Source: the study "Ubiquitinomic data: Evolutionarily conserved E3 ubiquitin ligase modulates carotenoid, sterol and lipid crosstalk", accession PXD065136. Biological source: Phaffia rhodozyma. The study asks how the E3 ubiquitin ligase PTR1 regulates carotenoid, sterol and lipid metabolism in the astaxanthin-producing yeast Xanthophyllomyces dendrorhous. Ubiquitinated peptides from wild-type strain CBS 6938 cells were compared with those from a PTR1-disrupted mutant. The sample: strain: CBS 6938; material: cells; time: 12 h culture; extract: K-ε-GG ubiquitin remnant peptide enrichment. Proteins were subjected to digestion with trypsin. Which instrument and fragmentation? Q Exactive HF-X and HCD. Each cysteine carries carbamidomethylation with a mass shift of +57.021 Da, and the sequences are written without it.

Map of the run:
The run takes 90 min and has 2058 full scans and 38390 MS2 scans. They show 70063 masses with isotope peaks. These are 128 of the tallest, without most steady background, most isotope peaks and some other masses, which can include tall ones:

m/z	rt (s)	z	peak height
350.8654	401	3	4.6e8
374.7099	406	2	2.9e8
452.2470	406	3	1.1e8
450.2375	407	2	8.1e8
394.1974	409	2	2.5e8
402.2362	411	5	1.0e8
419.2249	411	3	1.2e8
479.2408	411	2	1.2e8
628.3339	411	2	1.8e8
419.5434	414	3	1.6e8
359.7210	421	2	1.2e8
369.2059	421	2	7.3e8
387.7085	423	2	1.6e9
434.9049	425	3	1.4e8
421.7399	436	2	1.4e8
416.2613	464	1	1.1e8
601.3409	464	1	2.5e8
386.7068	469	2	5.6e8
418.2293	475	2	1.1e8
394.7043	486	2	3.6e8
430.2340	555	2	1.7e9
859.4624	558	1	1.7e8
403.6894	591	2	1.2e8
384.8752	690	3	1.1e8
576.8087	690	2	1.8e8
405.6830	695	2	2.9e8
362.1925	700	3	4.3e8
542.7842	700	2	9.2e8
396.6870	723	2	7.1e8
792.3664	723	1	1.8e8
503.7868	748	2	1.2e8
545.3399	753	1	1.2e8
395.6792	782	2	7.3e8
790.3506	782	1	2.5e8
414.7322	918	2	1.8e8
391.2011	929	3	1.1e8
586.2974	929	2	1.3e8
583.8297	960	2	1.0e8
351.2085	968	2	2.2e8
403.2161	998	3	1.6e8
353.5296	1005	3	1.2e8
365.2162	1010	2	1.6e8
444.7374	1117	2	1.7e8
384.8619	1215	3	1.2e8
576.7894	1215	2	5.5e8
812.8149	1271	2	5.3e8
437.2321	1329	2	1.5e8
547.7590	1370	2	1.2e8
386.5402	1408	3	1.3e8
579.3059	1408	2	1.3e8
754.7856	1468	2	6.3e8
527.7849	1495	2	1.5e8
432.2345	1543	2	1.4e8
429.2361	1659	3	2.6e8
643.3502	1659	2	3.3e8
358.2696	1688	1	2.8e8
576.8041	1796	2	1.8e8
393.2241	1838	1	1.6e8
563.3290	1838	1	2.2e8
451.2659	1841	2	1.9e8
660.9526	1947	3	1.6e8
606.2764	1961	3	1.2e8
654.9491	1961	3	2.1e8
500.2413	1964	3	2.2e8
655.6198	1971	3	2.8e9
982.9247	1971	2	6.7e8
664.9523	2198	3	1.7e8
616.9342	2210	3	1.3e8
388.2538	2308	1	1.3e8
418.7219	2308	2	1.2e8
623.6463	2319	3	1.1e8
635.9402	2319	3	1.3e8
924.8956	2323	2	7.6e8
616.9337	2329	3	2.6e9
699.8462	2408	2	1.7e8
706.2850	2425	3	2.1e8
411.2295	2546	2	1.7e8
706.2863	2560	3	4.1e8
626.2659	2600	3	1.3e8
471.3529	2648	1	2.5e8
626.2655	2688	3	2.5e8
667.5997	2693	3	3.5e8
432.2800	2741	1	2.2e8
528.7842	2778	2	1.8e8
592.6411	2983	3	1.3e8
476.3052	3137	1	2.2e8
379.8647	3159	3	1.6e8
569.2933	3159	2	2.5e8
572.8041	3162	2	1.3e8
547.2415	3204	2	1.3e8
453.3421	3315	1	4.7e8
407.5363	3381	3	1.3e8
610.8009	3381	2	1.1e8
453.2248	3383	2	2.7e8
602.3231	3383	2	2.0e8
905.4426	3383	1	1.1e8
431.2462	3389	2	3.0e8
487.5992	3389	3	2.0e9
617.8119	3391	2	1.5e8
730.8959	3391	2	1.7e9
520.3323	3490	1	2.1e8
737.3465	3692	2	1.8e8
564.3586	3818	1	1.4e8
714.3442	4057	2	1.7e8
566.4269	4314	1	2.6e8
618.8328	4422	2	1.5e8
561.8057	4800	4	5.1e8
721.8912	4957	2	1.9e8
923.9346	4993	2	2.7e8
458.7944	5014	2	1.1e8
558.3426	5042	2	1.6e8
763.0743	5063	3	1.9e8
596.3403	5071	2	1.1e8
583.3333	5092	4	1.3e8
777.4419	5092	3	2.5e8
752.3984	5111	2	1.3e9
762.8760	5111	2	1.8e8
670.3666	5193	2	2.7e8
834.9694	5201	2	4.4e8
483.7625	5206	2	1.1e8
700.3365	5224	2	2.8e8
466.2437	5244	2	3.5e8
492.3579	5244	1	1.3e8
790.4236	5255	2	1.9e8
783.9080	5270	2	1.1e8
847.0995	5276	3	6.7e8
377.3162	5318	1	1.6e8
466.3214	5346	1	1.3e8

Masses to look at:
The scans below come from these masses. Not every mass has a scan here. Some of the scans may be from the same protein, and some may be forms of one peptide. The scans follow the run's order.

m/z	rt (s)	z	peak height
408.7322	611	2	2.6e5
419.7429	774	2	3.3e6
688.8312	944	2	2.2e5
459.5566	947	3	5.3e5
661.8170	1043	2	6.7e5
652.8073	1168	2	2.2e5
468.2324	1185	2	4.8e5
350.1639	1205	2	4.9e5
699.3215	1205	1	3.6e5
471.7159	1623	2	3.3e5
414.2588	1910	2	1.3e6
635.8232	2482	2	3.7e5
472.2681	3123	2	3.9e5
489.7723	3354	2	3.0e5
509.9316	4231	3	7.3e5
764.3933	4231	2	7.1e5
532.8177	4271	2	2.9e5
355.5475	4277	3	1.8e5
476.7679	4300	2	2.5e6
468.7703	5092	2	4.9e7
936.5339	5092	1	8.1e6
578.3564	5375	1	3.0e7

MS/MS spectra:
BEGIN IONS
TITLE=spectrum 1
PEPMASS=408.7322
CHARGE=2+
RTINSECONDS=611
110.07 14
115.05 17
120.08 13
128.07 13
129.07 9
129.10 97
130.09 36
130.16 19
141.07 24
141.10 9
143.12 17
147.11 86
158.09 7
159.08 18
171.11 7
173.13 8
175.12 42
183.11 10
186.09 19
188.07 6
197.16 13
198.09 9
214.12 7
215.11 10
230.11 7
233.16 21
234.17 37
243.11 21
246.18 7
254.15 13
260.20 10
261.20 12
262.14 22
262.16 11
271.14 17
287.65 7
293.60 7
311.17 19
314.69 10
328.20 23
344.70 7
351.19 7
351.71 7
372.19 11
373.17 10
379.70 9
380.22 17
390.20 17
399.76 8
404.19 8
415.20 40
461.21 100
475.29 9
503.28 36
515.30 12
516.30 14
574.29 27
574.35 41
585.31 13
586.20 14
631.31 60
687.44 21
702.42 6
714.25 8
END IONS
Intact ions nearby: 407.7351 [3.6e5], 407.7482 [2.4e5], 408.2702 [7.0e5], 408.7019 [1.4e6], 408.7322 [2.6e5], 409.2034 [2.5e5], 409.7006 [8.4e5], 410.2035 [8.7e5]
Matched peaks:
147.11 y1
246.18 y2
574.35 y5
702.42 y6
351.71 y6^2
243.11 b2
129.10 y1-H2O
130.09 y1-NH3
215.11 a2
328.20 a3
Interpretation: NQITNVK (confidence 40%); else other (confidence 60%)
Source protein: non-specific serine/threonine protein kinase (A0A0F7SVL8, Phaffia rhodozyma), if the peptide is right

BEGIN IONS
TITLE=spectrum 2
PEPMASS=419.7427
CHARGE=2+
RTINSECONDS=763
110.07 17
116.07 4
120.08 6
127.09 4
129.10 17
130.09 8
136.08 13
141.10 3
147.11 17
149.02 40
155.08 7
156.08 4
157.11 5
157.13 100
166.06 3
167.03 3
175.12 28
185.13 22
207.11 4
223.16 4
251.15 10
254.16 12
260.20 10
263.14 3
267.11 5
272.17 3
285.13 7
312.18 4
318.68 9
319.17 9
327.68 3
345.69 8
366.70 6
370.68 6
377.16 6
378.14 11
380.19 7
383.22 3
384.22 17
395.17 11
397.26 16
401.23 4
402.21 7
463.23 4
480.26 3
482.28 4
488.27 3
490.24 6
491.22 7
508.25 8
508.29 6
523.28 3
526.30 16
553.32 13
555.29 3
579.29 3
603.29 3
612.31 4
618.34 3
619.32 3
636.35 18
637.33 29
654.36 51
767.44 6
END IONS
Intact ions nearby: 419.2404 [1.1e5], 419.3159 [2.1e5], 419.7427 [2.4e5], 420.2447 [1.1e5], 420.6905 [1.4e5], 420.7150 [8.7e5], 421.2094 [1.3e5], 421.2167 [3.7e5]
Matched peaks:
147.11 y1
260.20 y2
397.26 y3
526.30 y4
654.36 y5
327.68 y5^2
767.44 y6
384.22 y6^2
185.13 b2
579.29 b5
129.10 y1-H2O
130.09 y1-NH3
508.29 y4-H2O
636.35 y5-H2O
637.33 y5-NH3
318.68 y5-H2O^2
319.17 y5-NH3^2
157.13 a2
223.16 int. HL-CO
251.15 int. HL
267.11 int. EH
377.16 int. QEH-H2O
380.19 int. EHL
395.17 int. QEH
508.25 int. LQEH
110.07 immonium H
Interpretation: ALQEHLK (confidence 99%)
Source protein: Molecular co-chaperone STI1 (A0A0F7SZ19, Phaffia rhodozyma)

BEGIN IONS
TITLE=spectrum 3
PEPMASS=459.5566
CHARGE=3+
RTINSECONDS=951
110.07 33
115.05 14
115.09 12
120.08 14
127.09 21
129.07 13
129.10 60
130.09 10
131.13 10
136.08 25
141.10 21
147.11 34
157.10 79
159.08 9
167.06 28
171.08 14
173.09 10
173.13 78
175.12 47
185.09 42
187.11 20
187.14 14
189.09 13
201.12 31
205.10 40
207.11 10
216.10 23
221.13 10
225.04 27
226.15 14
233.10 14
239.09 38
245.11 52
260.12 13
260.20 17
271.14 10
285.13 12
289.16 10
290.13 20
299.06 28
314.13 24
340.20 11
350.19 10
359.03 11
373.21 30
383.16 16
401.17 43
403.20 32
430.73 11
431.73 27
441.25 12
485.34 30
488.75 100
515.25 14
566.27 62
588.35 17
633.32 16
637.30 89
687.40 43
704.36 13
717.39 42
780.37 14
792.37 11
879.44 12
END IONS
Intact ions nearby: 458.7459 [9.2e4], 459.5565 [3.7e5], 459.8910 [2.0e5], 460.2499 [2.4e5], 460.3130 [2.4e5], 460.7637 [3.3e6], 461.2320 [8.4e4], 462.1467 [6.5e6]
Matched peaks:
175.12 y1
289.16 y2
403.20 y3
566.27 y4
637.30 y5
879.44 y6
488.75 y7^2
185.09 b2
401.17 b4
383.16 b4-H2O
157.10 a2
314.13 int. PTD
136.08 immonium Y
Interpretation: SPTDPK[GG]AYNNR (confidence 99%)
Source protein: Molecular co-chaperone STI1 (A0A0F7SZ19, Phaffia rhodozyma)

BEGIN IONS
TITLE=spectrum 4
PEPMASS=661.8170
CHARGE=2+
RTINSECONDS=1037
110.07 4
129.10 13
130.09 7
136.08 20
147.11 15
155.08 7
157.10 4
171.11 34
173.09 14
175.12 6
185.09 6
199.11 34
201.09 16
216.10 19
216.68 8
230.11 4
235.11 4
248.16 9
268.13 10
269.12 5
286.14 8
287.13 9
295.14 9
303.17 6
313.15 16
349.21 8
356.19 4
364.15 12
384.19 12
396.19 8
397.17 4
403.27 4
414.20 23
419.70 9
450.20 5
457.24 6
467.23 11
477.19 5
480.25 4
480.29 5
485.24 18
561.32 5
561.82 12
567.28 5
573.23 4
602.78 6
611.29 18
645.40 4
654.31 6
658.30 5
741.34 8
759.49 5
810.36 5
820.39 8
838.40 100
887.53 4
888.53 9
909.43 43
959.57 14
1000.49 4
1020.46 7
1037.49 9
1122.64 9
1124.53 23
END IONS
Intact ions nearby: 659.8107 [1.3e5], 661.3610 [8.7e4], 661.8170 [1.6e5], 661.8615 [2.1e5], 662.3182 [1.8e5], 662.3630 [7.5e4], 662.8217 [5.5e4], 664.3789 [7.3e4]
Matched peaks:
147.11 y1
248.16 y2
349.21 y3
480.25 y4
567.28 y5
654.31 y6
741.34 y7
838.40 y8
419.70 y8^2
909.43 y9
1037.49 y10
1124.53 y11
611.29 y12^2
199.11 b2
286.14 b3
414.20 b4
485.24 b5
129.10 y1-H2O
130.09 y1-NH3
820.39 y8-H2O
1020.46 y10-NH3
602.78 y12-NH3^2
268.13 b3-H2O
396.19 b4-H2O
397.17 b4-NH3
467.23 b5-H2O
171.11 a2
457.24 a5
157.10 int. PS-CO
185.09 int. PS
216.10 int. SQ
269.12 int. SQA-H2O
287.13 int. SQA
295.14 int. PSQ-H2O
313.15 int. PSQ
384.19 int. PSQA
Interpretation: TPSQAPSSSMTTK (confidence 99%)
Source protein: Ap-domain-containing protein (A0A0F7SSE2, Phaffia rhodozyma)

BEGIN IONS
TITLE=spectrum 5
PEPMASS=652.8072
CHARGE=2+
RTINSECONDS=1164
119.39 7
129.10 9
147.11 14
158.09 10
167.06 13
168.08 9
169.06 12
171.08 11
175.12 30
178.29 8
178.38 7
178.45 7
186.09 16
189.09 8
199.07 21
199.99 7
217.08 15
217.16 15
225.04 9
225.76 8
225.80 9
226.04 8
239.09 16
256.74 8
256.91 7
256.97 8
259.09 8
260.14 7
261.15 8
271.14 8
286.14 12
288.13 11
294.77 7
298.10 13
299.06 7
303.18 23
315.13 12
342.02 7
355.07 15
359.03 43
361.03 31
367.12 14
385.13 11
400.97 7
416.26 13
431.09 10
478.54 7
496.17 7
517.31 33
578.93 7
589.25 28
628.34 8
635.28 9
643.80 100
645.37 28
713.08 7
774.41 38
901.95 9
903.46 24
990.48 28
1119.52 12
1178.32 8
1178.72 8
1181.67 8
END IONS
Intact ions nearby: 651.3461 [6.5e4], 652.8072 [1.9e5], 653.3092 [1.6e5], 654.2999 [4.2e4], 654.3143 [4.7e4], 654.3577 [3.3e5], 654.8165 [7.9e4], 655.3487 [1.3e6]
Matched peaks:
175.12 y1
303.18 y2
416.26 y3
517.31 y4
645.37 y5
774.41 y6
903.46 y7
990.48 y8
1119.52 y9
186.09 b2
315.13 b3
628.34 y5-NH3
168.08 b2-H2O
169.06 b2-NH3
298.10 b3-NH3
385.13 b4-NH3
158.09 a2
643.80 precursor-H2O^2
189.09 int. ES-CO
199.07 int. ES-H2O
217.08 int. ES
259.09 int. EE
Interpretation: QGESEEQTLQR (confidence 99%)
Source protein: Molecular co-chaperone STI1 (A0A0F7SZ19, Phaffia rhodozyma)

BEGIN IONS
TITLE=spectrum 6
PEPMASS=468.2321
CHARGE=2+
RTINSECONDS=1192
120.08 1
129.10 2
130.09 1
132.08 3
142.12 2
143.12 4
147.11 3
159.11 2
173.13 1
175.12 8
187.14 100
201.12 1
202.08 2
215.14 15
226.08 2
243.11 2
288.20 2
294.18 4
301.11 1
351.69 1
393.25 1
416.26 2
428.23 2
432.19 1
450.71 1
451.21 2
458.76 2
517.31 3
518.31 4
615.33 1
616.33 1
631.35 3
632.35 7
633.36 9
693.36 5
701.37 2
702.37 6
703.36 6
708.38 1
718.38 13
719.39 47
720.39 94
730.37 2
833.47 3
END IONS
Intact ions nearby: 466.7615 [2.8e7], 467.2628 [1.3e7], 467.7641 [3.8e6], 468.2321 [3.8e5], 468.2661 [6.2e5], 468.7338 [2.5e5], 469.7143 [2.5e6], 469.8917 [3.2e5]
Matched peaks:
147.11 y1
294.18 y2
393.25 y3
693.36 y6
243.11 b2
129.10 y1-H2O
130.09 y1-NH3
226.08 b2-NH3
120.08 immonium F
Interpretation: NQGNEVFK (confidence 90%)
Source protein: Molecular co-chaperone STI1 (A0A0F7SZ19, Phaffia rhodozyma)
Likely also present: TLSNTQIR, charge 2, m/z 466.76; its peaks: y1 175.12, b2 215.14, y2 288.20, y3 416.26, y4 517.31, y5 631.35, y6 718.38

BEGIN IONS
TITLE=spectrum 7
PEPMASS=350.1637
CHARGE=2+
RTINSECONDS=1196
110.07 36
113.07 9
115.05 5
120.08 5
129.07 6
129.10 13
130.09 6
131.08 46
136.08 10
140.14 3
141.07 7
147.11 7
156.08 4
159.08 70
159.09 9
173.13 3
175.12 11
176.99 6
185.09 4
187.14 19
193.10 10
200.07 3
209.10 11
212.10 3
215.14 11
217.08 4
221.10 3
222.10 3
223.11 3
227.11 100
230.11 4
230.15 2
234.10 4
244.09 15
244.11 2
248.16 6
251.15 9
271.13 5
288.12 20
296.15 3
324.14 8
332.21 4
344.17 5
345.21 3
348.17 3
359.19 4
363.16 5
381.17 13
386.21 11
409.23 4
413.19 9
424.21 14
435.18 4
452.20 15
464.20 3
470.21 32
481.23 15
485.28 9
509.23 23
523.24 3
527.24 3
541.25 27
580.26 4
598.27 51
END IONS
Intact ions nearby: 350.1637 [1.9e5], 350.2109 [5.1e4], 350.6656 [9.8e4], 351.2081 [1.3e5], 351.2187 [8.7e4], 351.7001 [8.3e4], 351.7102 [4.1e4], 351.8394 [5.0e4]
Matched peaks:
227.11 y2
413.19 y3
470.21 y4
541.25 y5
271.13 y5^2
598.27 y6
159.08 b2
230.11 b3
209.10 y2-H2O
452.20 y4-H2O
141.07 b2-H2O
212.10 b3-H2O
131.08 a2
129.07 int. GA
244.11 int. GW
296.15 int. WH-CO
324.14 int. WH
381.17 int. GWH
110.07 immonium H
159.09 immonium W
Interpretation: TGAGWHA (confidence 85%); else other (confidence 15%)
Source protein: Ap-domain-containing protein (A0A0F7SSE2, Phaffia rhodozyma)

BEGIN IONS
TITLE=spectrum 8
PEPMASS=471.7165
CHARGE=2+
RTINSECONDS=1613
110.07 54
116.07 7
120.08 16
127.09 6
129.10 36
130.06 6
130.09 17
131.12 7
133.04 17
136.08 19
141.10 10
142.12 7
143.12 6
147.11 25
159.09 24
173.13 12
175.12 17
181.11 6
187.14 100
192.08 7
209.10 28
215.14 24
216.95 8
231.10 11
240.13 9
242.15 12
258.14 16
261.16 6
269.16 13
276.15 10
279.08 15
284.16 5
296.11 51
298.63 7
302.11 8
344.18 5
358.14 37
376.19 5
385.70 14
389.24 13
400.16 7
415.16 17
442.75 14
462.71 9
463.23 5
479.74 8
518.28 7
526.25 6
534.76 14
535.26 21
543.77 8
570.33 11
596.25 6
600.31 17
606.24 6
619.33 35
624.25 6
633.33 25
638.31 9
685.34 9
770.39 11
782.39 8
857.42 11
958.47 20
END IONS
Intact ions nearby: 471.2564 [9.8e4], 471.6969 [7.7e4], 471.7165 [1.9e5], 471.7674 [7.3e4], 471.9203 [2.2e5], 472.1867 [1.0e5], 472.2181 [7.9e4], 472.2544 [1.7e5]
Matched peaks:
147.11 y1
276.15 y2
389.24 y3
518.28 y4
619.33 y5
782.39 y6
129.10 y1-H2O
130.09 y1-NH3
258.14 y2-H2O
133.04 a1
296.11 a2
462.71 precursor-H2O^2
344.18 int. TEL
136.08 immonium Y
Interpretation: CYTELEK (confidence 99%)
Source protein: Molecular co-chaperone STI1 (A0A0F7SZ19, Phaffia rhodozyma)
Likely also present: TIIQTSHGINSSR, charge 3, m/z 471.92; its peaks: y1 175.12, b2 215.14, y4 463.23, y6 633.33, y7 770.39, y8 857.42, y9 958.47

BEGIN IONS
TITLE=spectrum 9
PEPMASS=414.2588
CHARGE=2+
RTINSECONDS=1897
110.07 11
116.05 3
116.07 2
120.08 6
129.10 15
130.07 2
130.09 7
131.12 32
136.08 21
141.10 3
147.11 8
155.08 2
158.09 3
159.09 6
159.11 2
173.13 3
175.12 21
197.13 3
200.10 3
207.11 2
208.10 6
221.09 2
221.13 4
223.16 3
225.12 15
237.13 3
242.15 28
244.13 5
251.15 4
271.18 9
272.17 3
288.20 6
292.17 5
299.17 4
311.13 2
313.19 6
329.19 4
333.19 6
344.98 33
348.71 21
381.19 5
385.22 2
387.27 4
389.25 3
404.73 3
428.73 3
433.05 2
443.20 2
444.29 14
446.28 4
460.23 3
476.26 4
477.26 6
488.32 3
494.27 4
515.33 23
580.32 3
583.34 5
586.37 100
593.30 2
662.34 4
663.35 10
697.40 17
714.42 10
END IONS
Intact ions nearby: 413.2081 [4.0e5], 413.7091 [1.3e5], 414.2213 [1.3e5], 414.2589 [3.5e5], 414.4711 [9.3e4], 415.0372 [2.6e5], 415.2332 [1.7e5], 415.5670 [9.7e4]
Matched peaks:
175.12 y1
288.20 y2
387.27 y3
444.29 y4
515.33 y5
586.37 y6
714.42 y7
242.15 b2
313.19 b3
158.09 y1-NH3
271.18 y2-NH3
697.40 y7-NH3
225.12 b2-NH3
200.10 int. QA
299.17 int. AAGV
Interpretation: LQAAGVIR (confidence 99%)
Source protein: Molecular co-chaperone STI1 (A0A0F7SZ19, Phaffia rhodozyma)

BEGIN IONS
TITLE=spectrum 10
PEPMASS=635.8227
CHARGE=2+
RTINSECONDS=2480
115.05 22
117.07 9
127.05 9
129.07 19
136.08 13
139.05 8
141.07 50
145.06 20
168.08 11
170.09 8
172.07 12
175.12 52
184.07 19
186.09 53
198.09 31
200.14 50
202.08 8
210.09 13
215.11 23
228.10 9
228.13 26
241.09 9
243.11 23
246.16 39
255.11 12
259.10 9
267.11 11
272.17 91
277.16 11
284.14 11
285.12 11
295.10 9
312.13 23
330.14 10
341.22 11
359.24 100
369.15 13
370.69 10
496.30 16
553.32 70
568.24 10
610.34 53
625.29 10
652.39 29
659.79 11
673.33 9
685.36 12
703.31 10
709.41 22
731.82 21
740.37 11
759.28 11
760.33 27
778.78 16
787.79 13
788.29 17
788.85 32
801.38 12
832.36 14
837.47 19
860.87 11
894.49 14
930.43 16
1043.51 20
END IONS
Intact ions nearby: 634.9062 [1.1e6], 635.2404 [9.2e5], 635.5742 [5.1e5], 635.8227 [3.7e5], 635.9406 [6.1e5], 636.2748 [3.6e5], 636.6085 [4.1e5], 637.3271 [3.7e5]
Matched peaks:
175.12 y1
272.17 y2
673.33 y6
801.38 y7
930.43 y8
1043.51 y9
228.13 b2
341.22 b3
200.14 a2
Interpretation: NILEQAQSDPR (confidence 99%)
Source protein: Molecular co-chaperone STI1 (A0A0F7SZ19, Phaffia rhodozyma)

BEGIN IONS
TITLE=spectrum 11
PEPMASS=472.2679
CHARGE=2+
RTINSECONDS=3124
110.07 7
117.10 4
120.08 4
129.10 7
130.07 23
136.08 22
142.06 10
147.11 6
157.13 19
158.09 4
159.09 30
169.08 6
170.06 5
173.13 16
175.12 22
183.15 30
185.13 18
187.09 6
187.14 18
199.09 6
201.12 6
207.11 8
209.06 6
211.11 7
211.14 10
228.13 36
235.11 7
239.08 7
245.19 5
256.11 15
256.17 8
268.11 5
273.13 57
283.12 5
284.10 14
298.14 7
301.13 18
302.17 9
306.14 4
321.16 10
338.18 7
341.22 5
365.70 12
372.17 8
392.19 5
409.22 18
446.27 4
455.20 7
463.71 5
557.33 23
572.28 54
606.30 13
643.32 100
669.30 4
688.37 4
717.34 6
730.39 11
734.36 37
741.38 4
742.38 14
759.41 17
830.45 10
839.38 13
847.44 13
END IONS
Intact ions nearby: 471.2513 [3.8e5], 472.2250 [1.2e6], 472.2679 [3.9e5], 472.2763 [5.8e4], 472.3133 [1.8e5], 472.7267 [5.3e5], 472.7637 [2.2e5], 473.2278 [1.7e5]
Matched peaks:
147.11 y1
557.33 y5
688.37 y6
759.41 y7
830.45 y8
185.13 b2
256.17 b3
129.10 y1-H2O
742.38 y7-NH3
157.13 a2
Interpretation: LAAMPEALK (confidence 90%)
Source protein: Molecular co-chaperone STI1 (A0A0F7SZ19, Phaffia rhodozyma)
Likely also present: NWAYAYR, charge 2, m/z 472.22; its peaks: y1 175.12, b2 301.13, y2 338.18, b3 372.17, y3 409.22, y4 572.28, y5 643.32

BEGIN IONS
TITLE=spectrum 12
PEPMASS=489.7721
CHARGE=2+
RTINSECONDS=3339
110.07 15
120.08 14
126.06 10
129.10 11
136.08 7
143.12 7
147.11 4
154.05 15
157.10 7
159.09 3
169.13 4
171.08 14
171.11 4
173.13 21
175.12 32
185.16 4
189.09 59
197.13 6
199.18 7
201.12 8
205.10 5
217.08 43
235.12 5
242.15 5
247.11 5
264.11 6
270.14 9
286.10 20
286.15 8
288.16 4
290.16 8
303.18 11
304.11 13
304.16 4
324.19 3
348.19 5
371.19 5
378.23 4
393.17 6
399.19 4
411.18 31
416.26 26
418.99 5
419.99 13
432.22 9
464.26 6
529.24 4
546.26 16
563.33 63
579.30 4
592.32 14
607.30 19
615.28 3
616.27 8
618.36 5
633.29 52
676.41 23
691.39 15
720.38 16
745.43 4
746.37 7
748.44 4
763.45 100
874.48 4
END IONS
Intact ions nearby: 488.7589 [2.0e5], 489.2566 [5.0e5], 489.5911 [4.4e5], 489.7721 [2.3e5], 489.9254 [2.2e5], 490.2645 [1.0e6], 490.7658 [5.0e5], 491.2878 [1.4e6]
Matched peaks:
175.12 y1
464.26 y4
592.32 y5
691.39 y6
288.16 b3
874.48 y8-NH3
270.14 b3-H2O
120.08 immonium F
Interpretation: SSIVQAAFR (confidence 90%)
Source protein: Ap-domain-containing protein (A0A0F7SSE2, Phaffia rhodozyma)
Likely also present: SESLFLQR, charge 2, m/z 490.26; its peaks: b2 217.08, y2 303.18, b3 304.11, y3 416.26, y4 563.33, y5 676.41, y6 763.45

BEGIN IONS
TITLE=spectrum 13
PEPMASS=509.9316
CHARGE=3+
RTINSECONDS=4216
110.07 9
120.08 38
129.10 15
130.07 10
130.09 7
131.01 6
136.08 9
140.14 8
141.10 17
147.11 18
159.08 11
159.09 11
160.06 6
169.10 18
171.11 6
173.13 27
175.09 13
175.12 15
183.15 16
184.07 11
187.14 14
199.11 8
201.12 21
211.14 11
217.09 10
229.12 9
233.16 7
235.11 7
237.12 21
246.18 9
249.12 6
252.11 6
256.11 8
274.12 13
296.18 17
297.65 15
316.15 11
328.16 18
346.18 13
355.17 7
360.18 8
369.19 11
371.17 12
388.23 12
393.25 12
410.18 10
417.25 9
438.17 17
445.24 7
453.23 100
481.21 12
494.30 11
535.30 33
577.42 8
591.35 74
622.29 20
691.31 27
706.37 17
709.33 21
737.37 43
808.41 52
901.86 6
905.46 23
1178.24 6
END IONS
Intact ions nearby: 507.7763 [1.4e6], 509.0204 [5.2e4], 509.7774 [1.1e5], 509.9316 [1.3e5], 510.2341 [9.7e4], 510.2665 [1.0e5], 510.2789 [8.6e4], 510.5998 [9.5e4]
Matched peaks:
147.11 y1
246.18 y2
393.25 y3
494.30 y4
591.35 y5
296.18 y5^2
706.37 y6
438.17 b4
622.29 b6
709.33 b7
355.17 b7^2
129.10 y1-H2O
130.09 y1-NH3
691.31 b7-H2O
159.08 a2
410.18 a4
316.15 int. SLD
328.16 int. PTF-H2O
346.18 int. PTF
445.24 int. PTFV
110.07 immonium H
120.08 immonium F
Interpretation: DANHAISLDPTFVK (confidence 99%)
Source protein: Molecular co-chaperone STI1 (A0A0F7SZ19, Phaffia rhodozyma)

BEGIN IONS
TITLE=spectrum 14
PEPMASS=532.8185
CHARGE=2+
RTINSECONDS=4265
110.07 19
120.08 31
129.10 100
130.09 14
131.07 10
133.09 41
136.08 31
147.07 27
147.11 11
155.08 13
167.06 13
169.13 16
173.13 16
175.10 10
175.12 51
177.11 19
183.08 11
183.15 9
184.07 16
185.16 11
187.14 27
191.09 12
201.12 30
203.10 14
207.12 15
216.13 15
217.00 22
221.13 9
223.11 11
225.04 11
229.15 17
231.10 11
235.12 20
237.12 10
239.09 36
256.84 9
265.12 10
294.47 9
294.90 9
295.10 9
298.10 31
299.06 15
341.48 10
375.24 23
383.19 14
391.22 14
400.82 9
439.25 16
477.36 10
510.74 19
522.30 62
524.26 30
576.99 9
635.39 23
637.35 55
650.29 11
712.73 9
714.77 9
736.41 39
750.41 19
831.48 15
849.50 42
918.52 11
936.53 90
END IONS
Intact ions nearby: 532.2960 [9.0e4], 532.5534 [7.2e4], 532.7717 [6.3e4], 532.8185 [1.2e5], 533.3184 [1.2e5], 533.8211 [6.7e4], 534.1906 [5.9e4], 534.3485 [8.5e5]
Matched peaks:
175.12 y1
524.26 y4
637.35 y5
736.41 y6
849.50 y7
936.53 y8
216.13 b2
918.52 y8-H2O
120.08 immonium F
Interpretation: KSLVLFAMR (confidence 99%)
Source protein: Molecular co-chaperone STI1 (A0A0F7SZ19, Phaffia rhodozyma)

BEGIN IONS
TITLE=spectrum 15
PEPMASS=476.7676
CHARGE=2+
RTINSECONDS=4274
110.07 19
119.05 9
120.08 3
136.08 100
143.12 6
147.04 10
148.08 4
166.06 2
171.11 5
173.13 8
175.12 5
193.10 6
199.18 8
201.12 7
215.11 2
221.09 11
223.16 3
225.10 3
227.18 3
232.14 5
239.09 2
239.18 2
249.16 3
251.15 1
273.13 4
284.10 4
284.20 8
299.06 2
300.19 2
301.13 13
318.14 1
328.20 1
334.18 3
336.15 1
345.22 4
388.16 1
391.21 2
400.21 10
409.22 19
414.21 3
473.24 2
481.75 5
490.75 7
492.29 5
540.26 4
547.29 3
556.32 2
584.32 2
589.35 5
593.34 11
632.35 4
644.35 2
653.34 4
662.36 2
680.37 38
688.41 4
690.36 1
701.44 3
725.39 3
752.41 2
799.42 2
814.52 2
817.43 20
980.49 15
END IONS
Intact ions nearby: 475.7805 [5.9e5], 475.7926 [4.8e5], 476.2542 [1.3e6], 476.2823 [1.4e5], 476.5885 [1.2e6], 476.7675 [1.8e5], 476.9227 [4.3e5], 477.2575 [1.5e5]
Matched peaks:
175.12 y1
540.26 y4
653.34 y5
752.41 y6
201.12 b2
300.19 b3
589.35 y5-CH4SO
688.41 y6-CH4SO
173.13 a2
120.08 immonium F
Interpretation: SLVLFAM[Oxidation]R (confidence 90%)
Source protein: Molecular co-chaperone STI1 (A0A0F7SZ19, Phaffia rhodozyma)
Likely also present: YGLIYHSTFIGR, charge 3, m/z 476.25; its peaks: b2 221.09, y2 232.14, b3 334.18, y3 345.22, y4 492.29, y5 593.34, y6 680.37, y7 817.43, y8 980.49

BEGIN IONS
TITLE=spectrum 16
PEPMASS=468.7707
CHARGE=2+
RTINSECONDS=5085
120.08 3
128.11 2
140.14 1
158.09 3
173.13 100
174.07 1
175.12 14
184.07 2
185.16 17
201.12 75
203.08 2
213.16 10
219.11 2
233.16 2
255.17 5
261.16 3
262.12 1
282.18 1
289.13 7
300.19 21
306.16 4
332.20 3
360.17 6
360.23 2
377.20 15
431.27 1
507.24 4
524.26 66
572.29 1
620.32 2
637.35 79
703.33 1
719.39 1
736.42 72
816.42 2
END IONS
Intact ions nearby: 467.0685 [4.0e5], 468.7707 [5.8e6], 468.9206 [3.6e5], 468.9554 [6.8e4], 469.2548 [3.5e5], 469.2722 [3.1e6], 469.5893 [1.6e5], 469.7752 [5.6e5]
Compared with scan 15, this peptide measures about 15.99 Da lighter. Shared peaks include scan 15's b2, b3 and y1. Shifted by that mass: that scan's y4 to 524.26, y5 to 637.35, y6 to 736.42.
Matched peaks:
175.12 y1
306.16 y2
377.20 y3
524.26 y4
637.35 y5
736.42 y6
201.12 b2
300.19 b3
158.09 y1-NH3
289.13 y2-NH3
360.17 y3-NH3
507.24 y4-NH3
620.32 y5-NH3
719.39 y6-NH3
282.18 b3-H2O
173.13 a2
185.16 int. LV-CO
203.08 int. AM
213.16 int. LV
219.11 int. FA
233.16 int. LF-CO
261.16 int. LF
332.20 int. LFA
360.23 int. VLF
431.27 int. VLFA
120.08 immonium F
Interpretation: SLVLFAMR (confidence 99%)
Source protein: Molecular co-chaperone STI1 (A0A0F7SZ19, Phaffia rhodozyma)

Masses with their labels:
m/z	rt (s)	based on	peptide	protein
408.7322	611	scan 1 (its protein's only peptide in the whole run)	NQITNVK (only a guess)	non-specific serine/threonine protein kinase (A0A0F7SVL8), if the peptide is right (rests on one peptide)
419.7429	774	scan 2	ALQEHLK	Molecular co-chaperone STI1 (A0A0F7SZ19)
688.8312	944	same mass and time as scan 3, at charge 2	SPTDPK[GG]AYNNR	Molecular co-chaperone STI1 (A0A0F7SZ19)
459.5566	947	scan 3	SPTDPK[GG]AYNNR	Molecular co-chaperone STI1 (A0A0F7SZ19)
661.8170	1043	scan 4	TPSQAPSSSMTTK	Ap-domain-containing protein (A0A0F7SSE2)
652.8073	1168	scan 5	QGESEEQTLQR	Molecular co-chaperone STI1 (A0A0F7SZ19)
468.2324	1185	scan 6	NQGNEVFK	Molecular co-chaperone STI1 (A0A0F7SZ19)
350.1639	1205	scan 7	TGAGWHA	Ap-domain-containing protein (A0A0F7SSE2)
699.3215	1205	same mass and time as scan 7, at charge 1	TGAGWHA	Ap-domain-containing protein (A0A0F7SSE2)
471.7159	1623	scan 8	CYTELEK	Molecular co-chaperone STI1 (A0A0F7SZ19)
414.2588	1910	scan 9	LQAAGVIR	Molecular co-chaperone STI1 (A0A0F7SZ19)
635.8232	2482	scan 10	NILEQAQSDPR	Molecular co-chaperone STI1 (A0A0F7SZ19)
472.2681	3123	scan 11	LAAMPEALK	Molecular co-chaperone STI1 (A0A0F7SZ19)
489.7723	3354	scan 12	SSIVQAAFR	Ap-domain-containing protein (A0A0F7SSE2)
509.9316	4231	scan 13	DANHAISLDPTFVK	Molecular co-chaperone STI1 (A0A0F7SZ19)
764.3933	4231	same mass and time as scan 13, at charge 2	DANHAISLDPTFVK	Molecular co-chaperone STI1 (A0A0F7SZ19)
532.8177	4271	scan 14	KSLVLFAMR	Molecular co-chaperone STI1 (A0A0F7SZ19)
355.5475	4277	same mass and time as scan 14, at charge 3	KSLVLFAMR	Molecular co-chaperone STI1 (A0A0F7SZ19)
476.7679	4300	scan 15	SLVLFAM[Oxidation]R	Molecular co-chaperone STI1 (A0A0F7SZ19)
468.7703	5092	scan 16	SLVLFAMR	Molecular co-chaperone STI1 (A0A0F7SZ19)
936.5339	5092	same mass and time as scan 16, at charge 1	SLVLFAMR	Molecular co-chaperone STI1 (A0A0F7SZ19)
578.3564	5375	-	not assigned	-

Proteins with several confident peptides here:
- Scans 2, 3, 5, 6, 8, 9, 10, 11, 13, 14, 15 and 16: 11 peptides of Molecular co-chaperone STI1 (A0A0F7SZ19, Phaffia rhodozyma). These scans cover residues 398-405, 423-433, 440-462, 467-475, 507-513, 516-526, 544-561 and 572-579 of its 583 residues.
- Scans 4, 7 and 12: 3 peptides of Ap-domain-containing protein (A0A0F7SSE2, Phaffia rhodozyma). These scans cover residues 126-134, 177-189 and 496-502 of its 502 residues.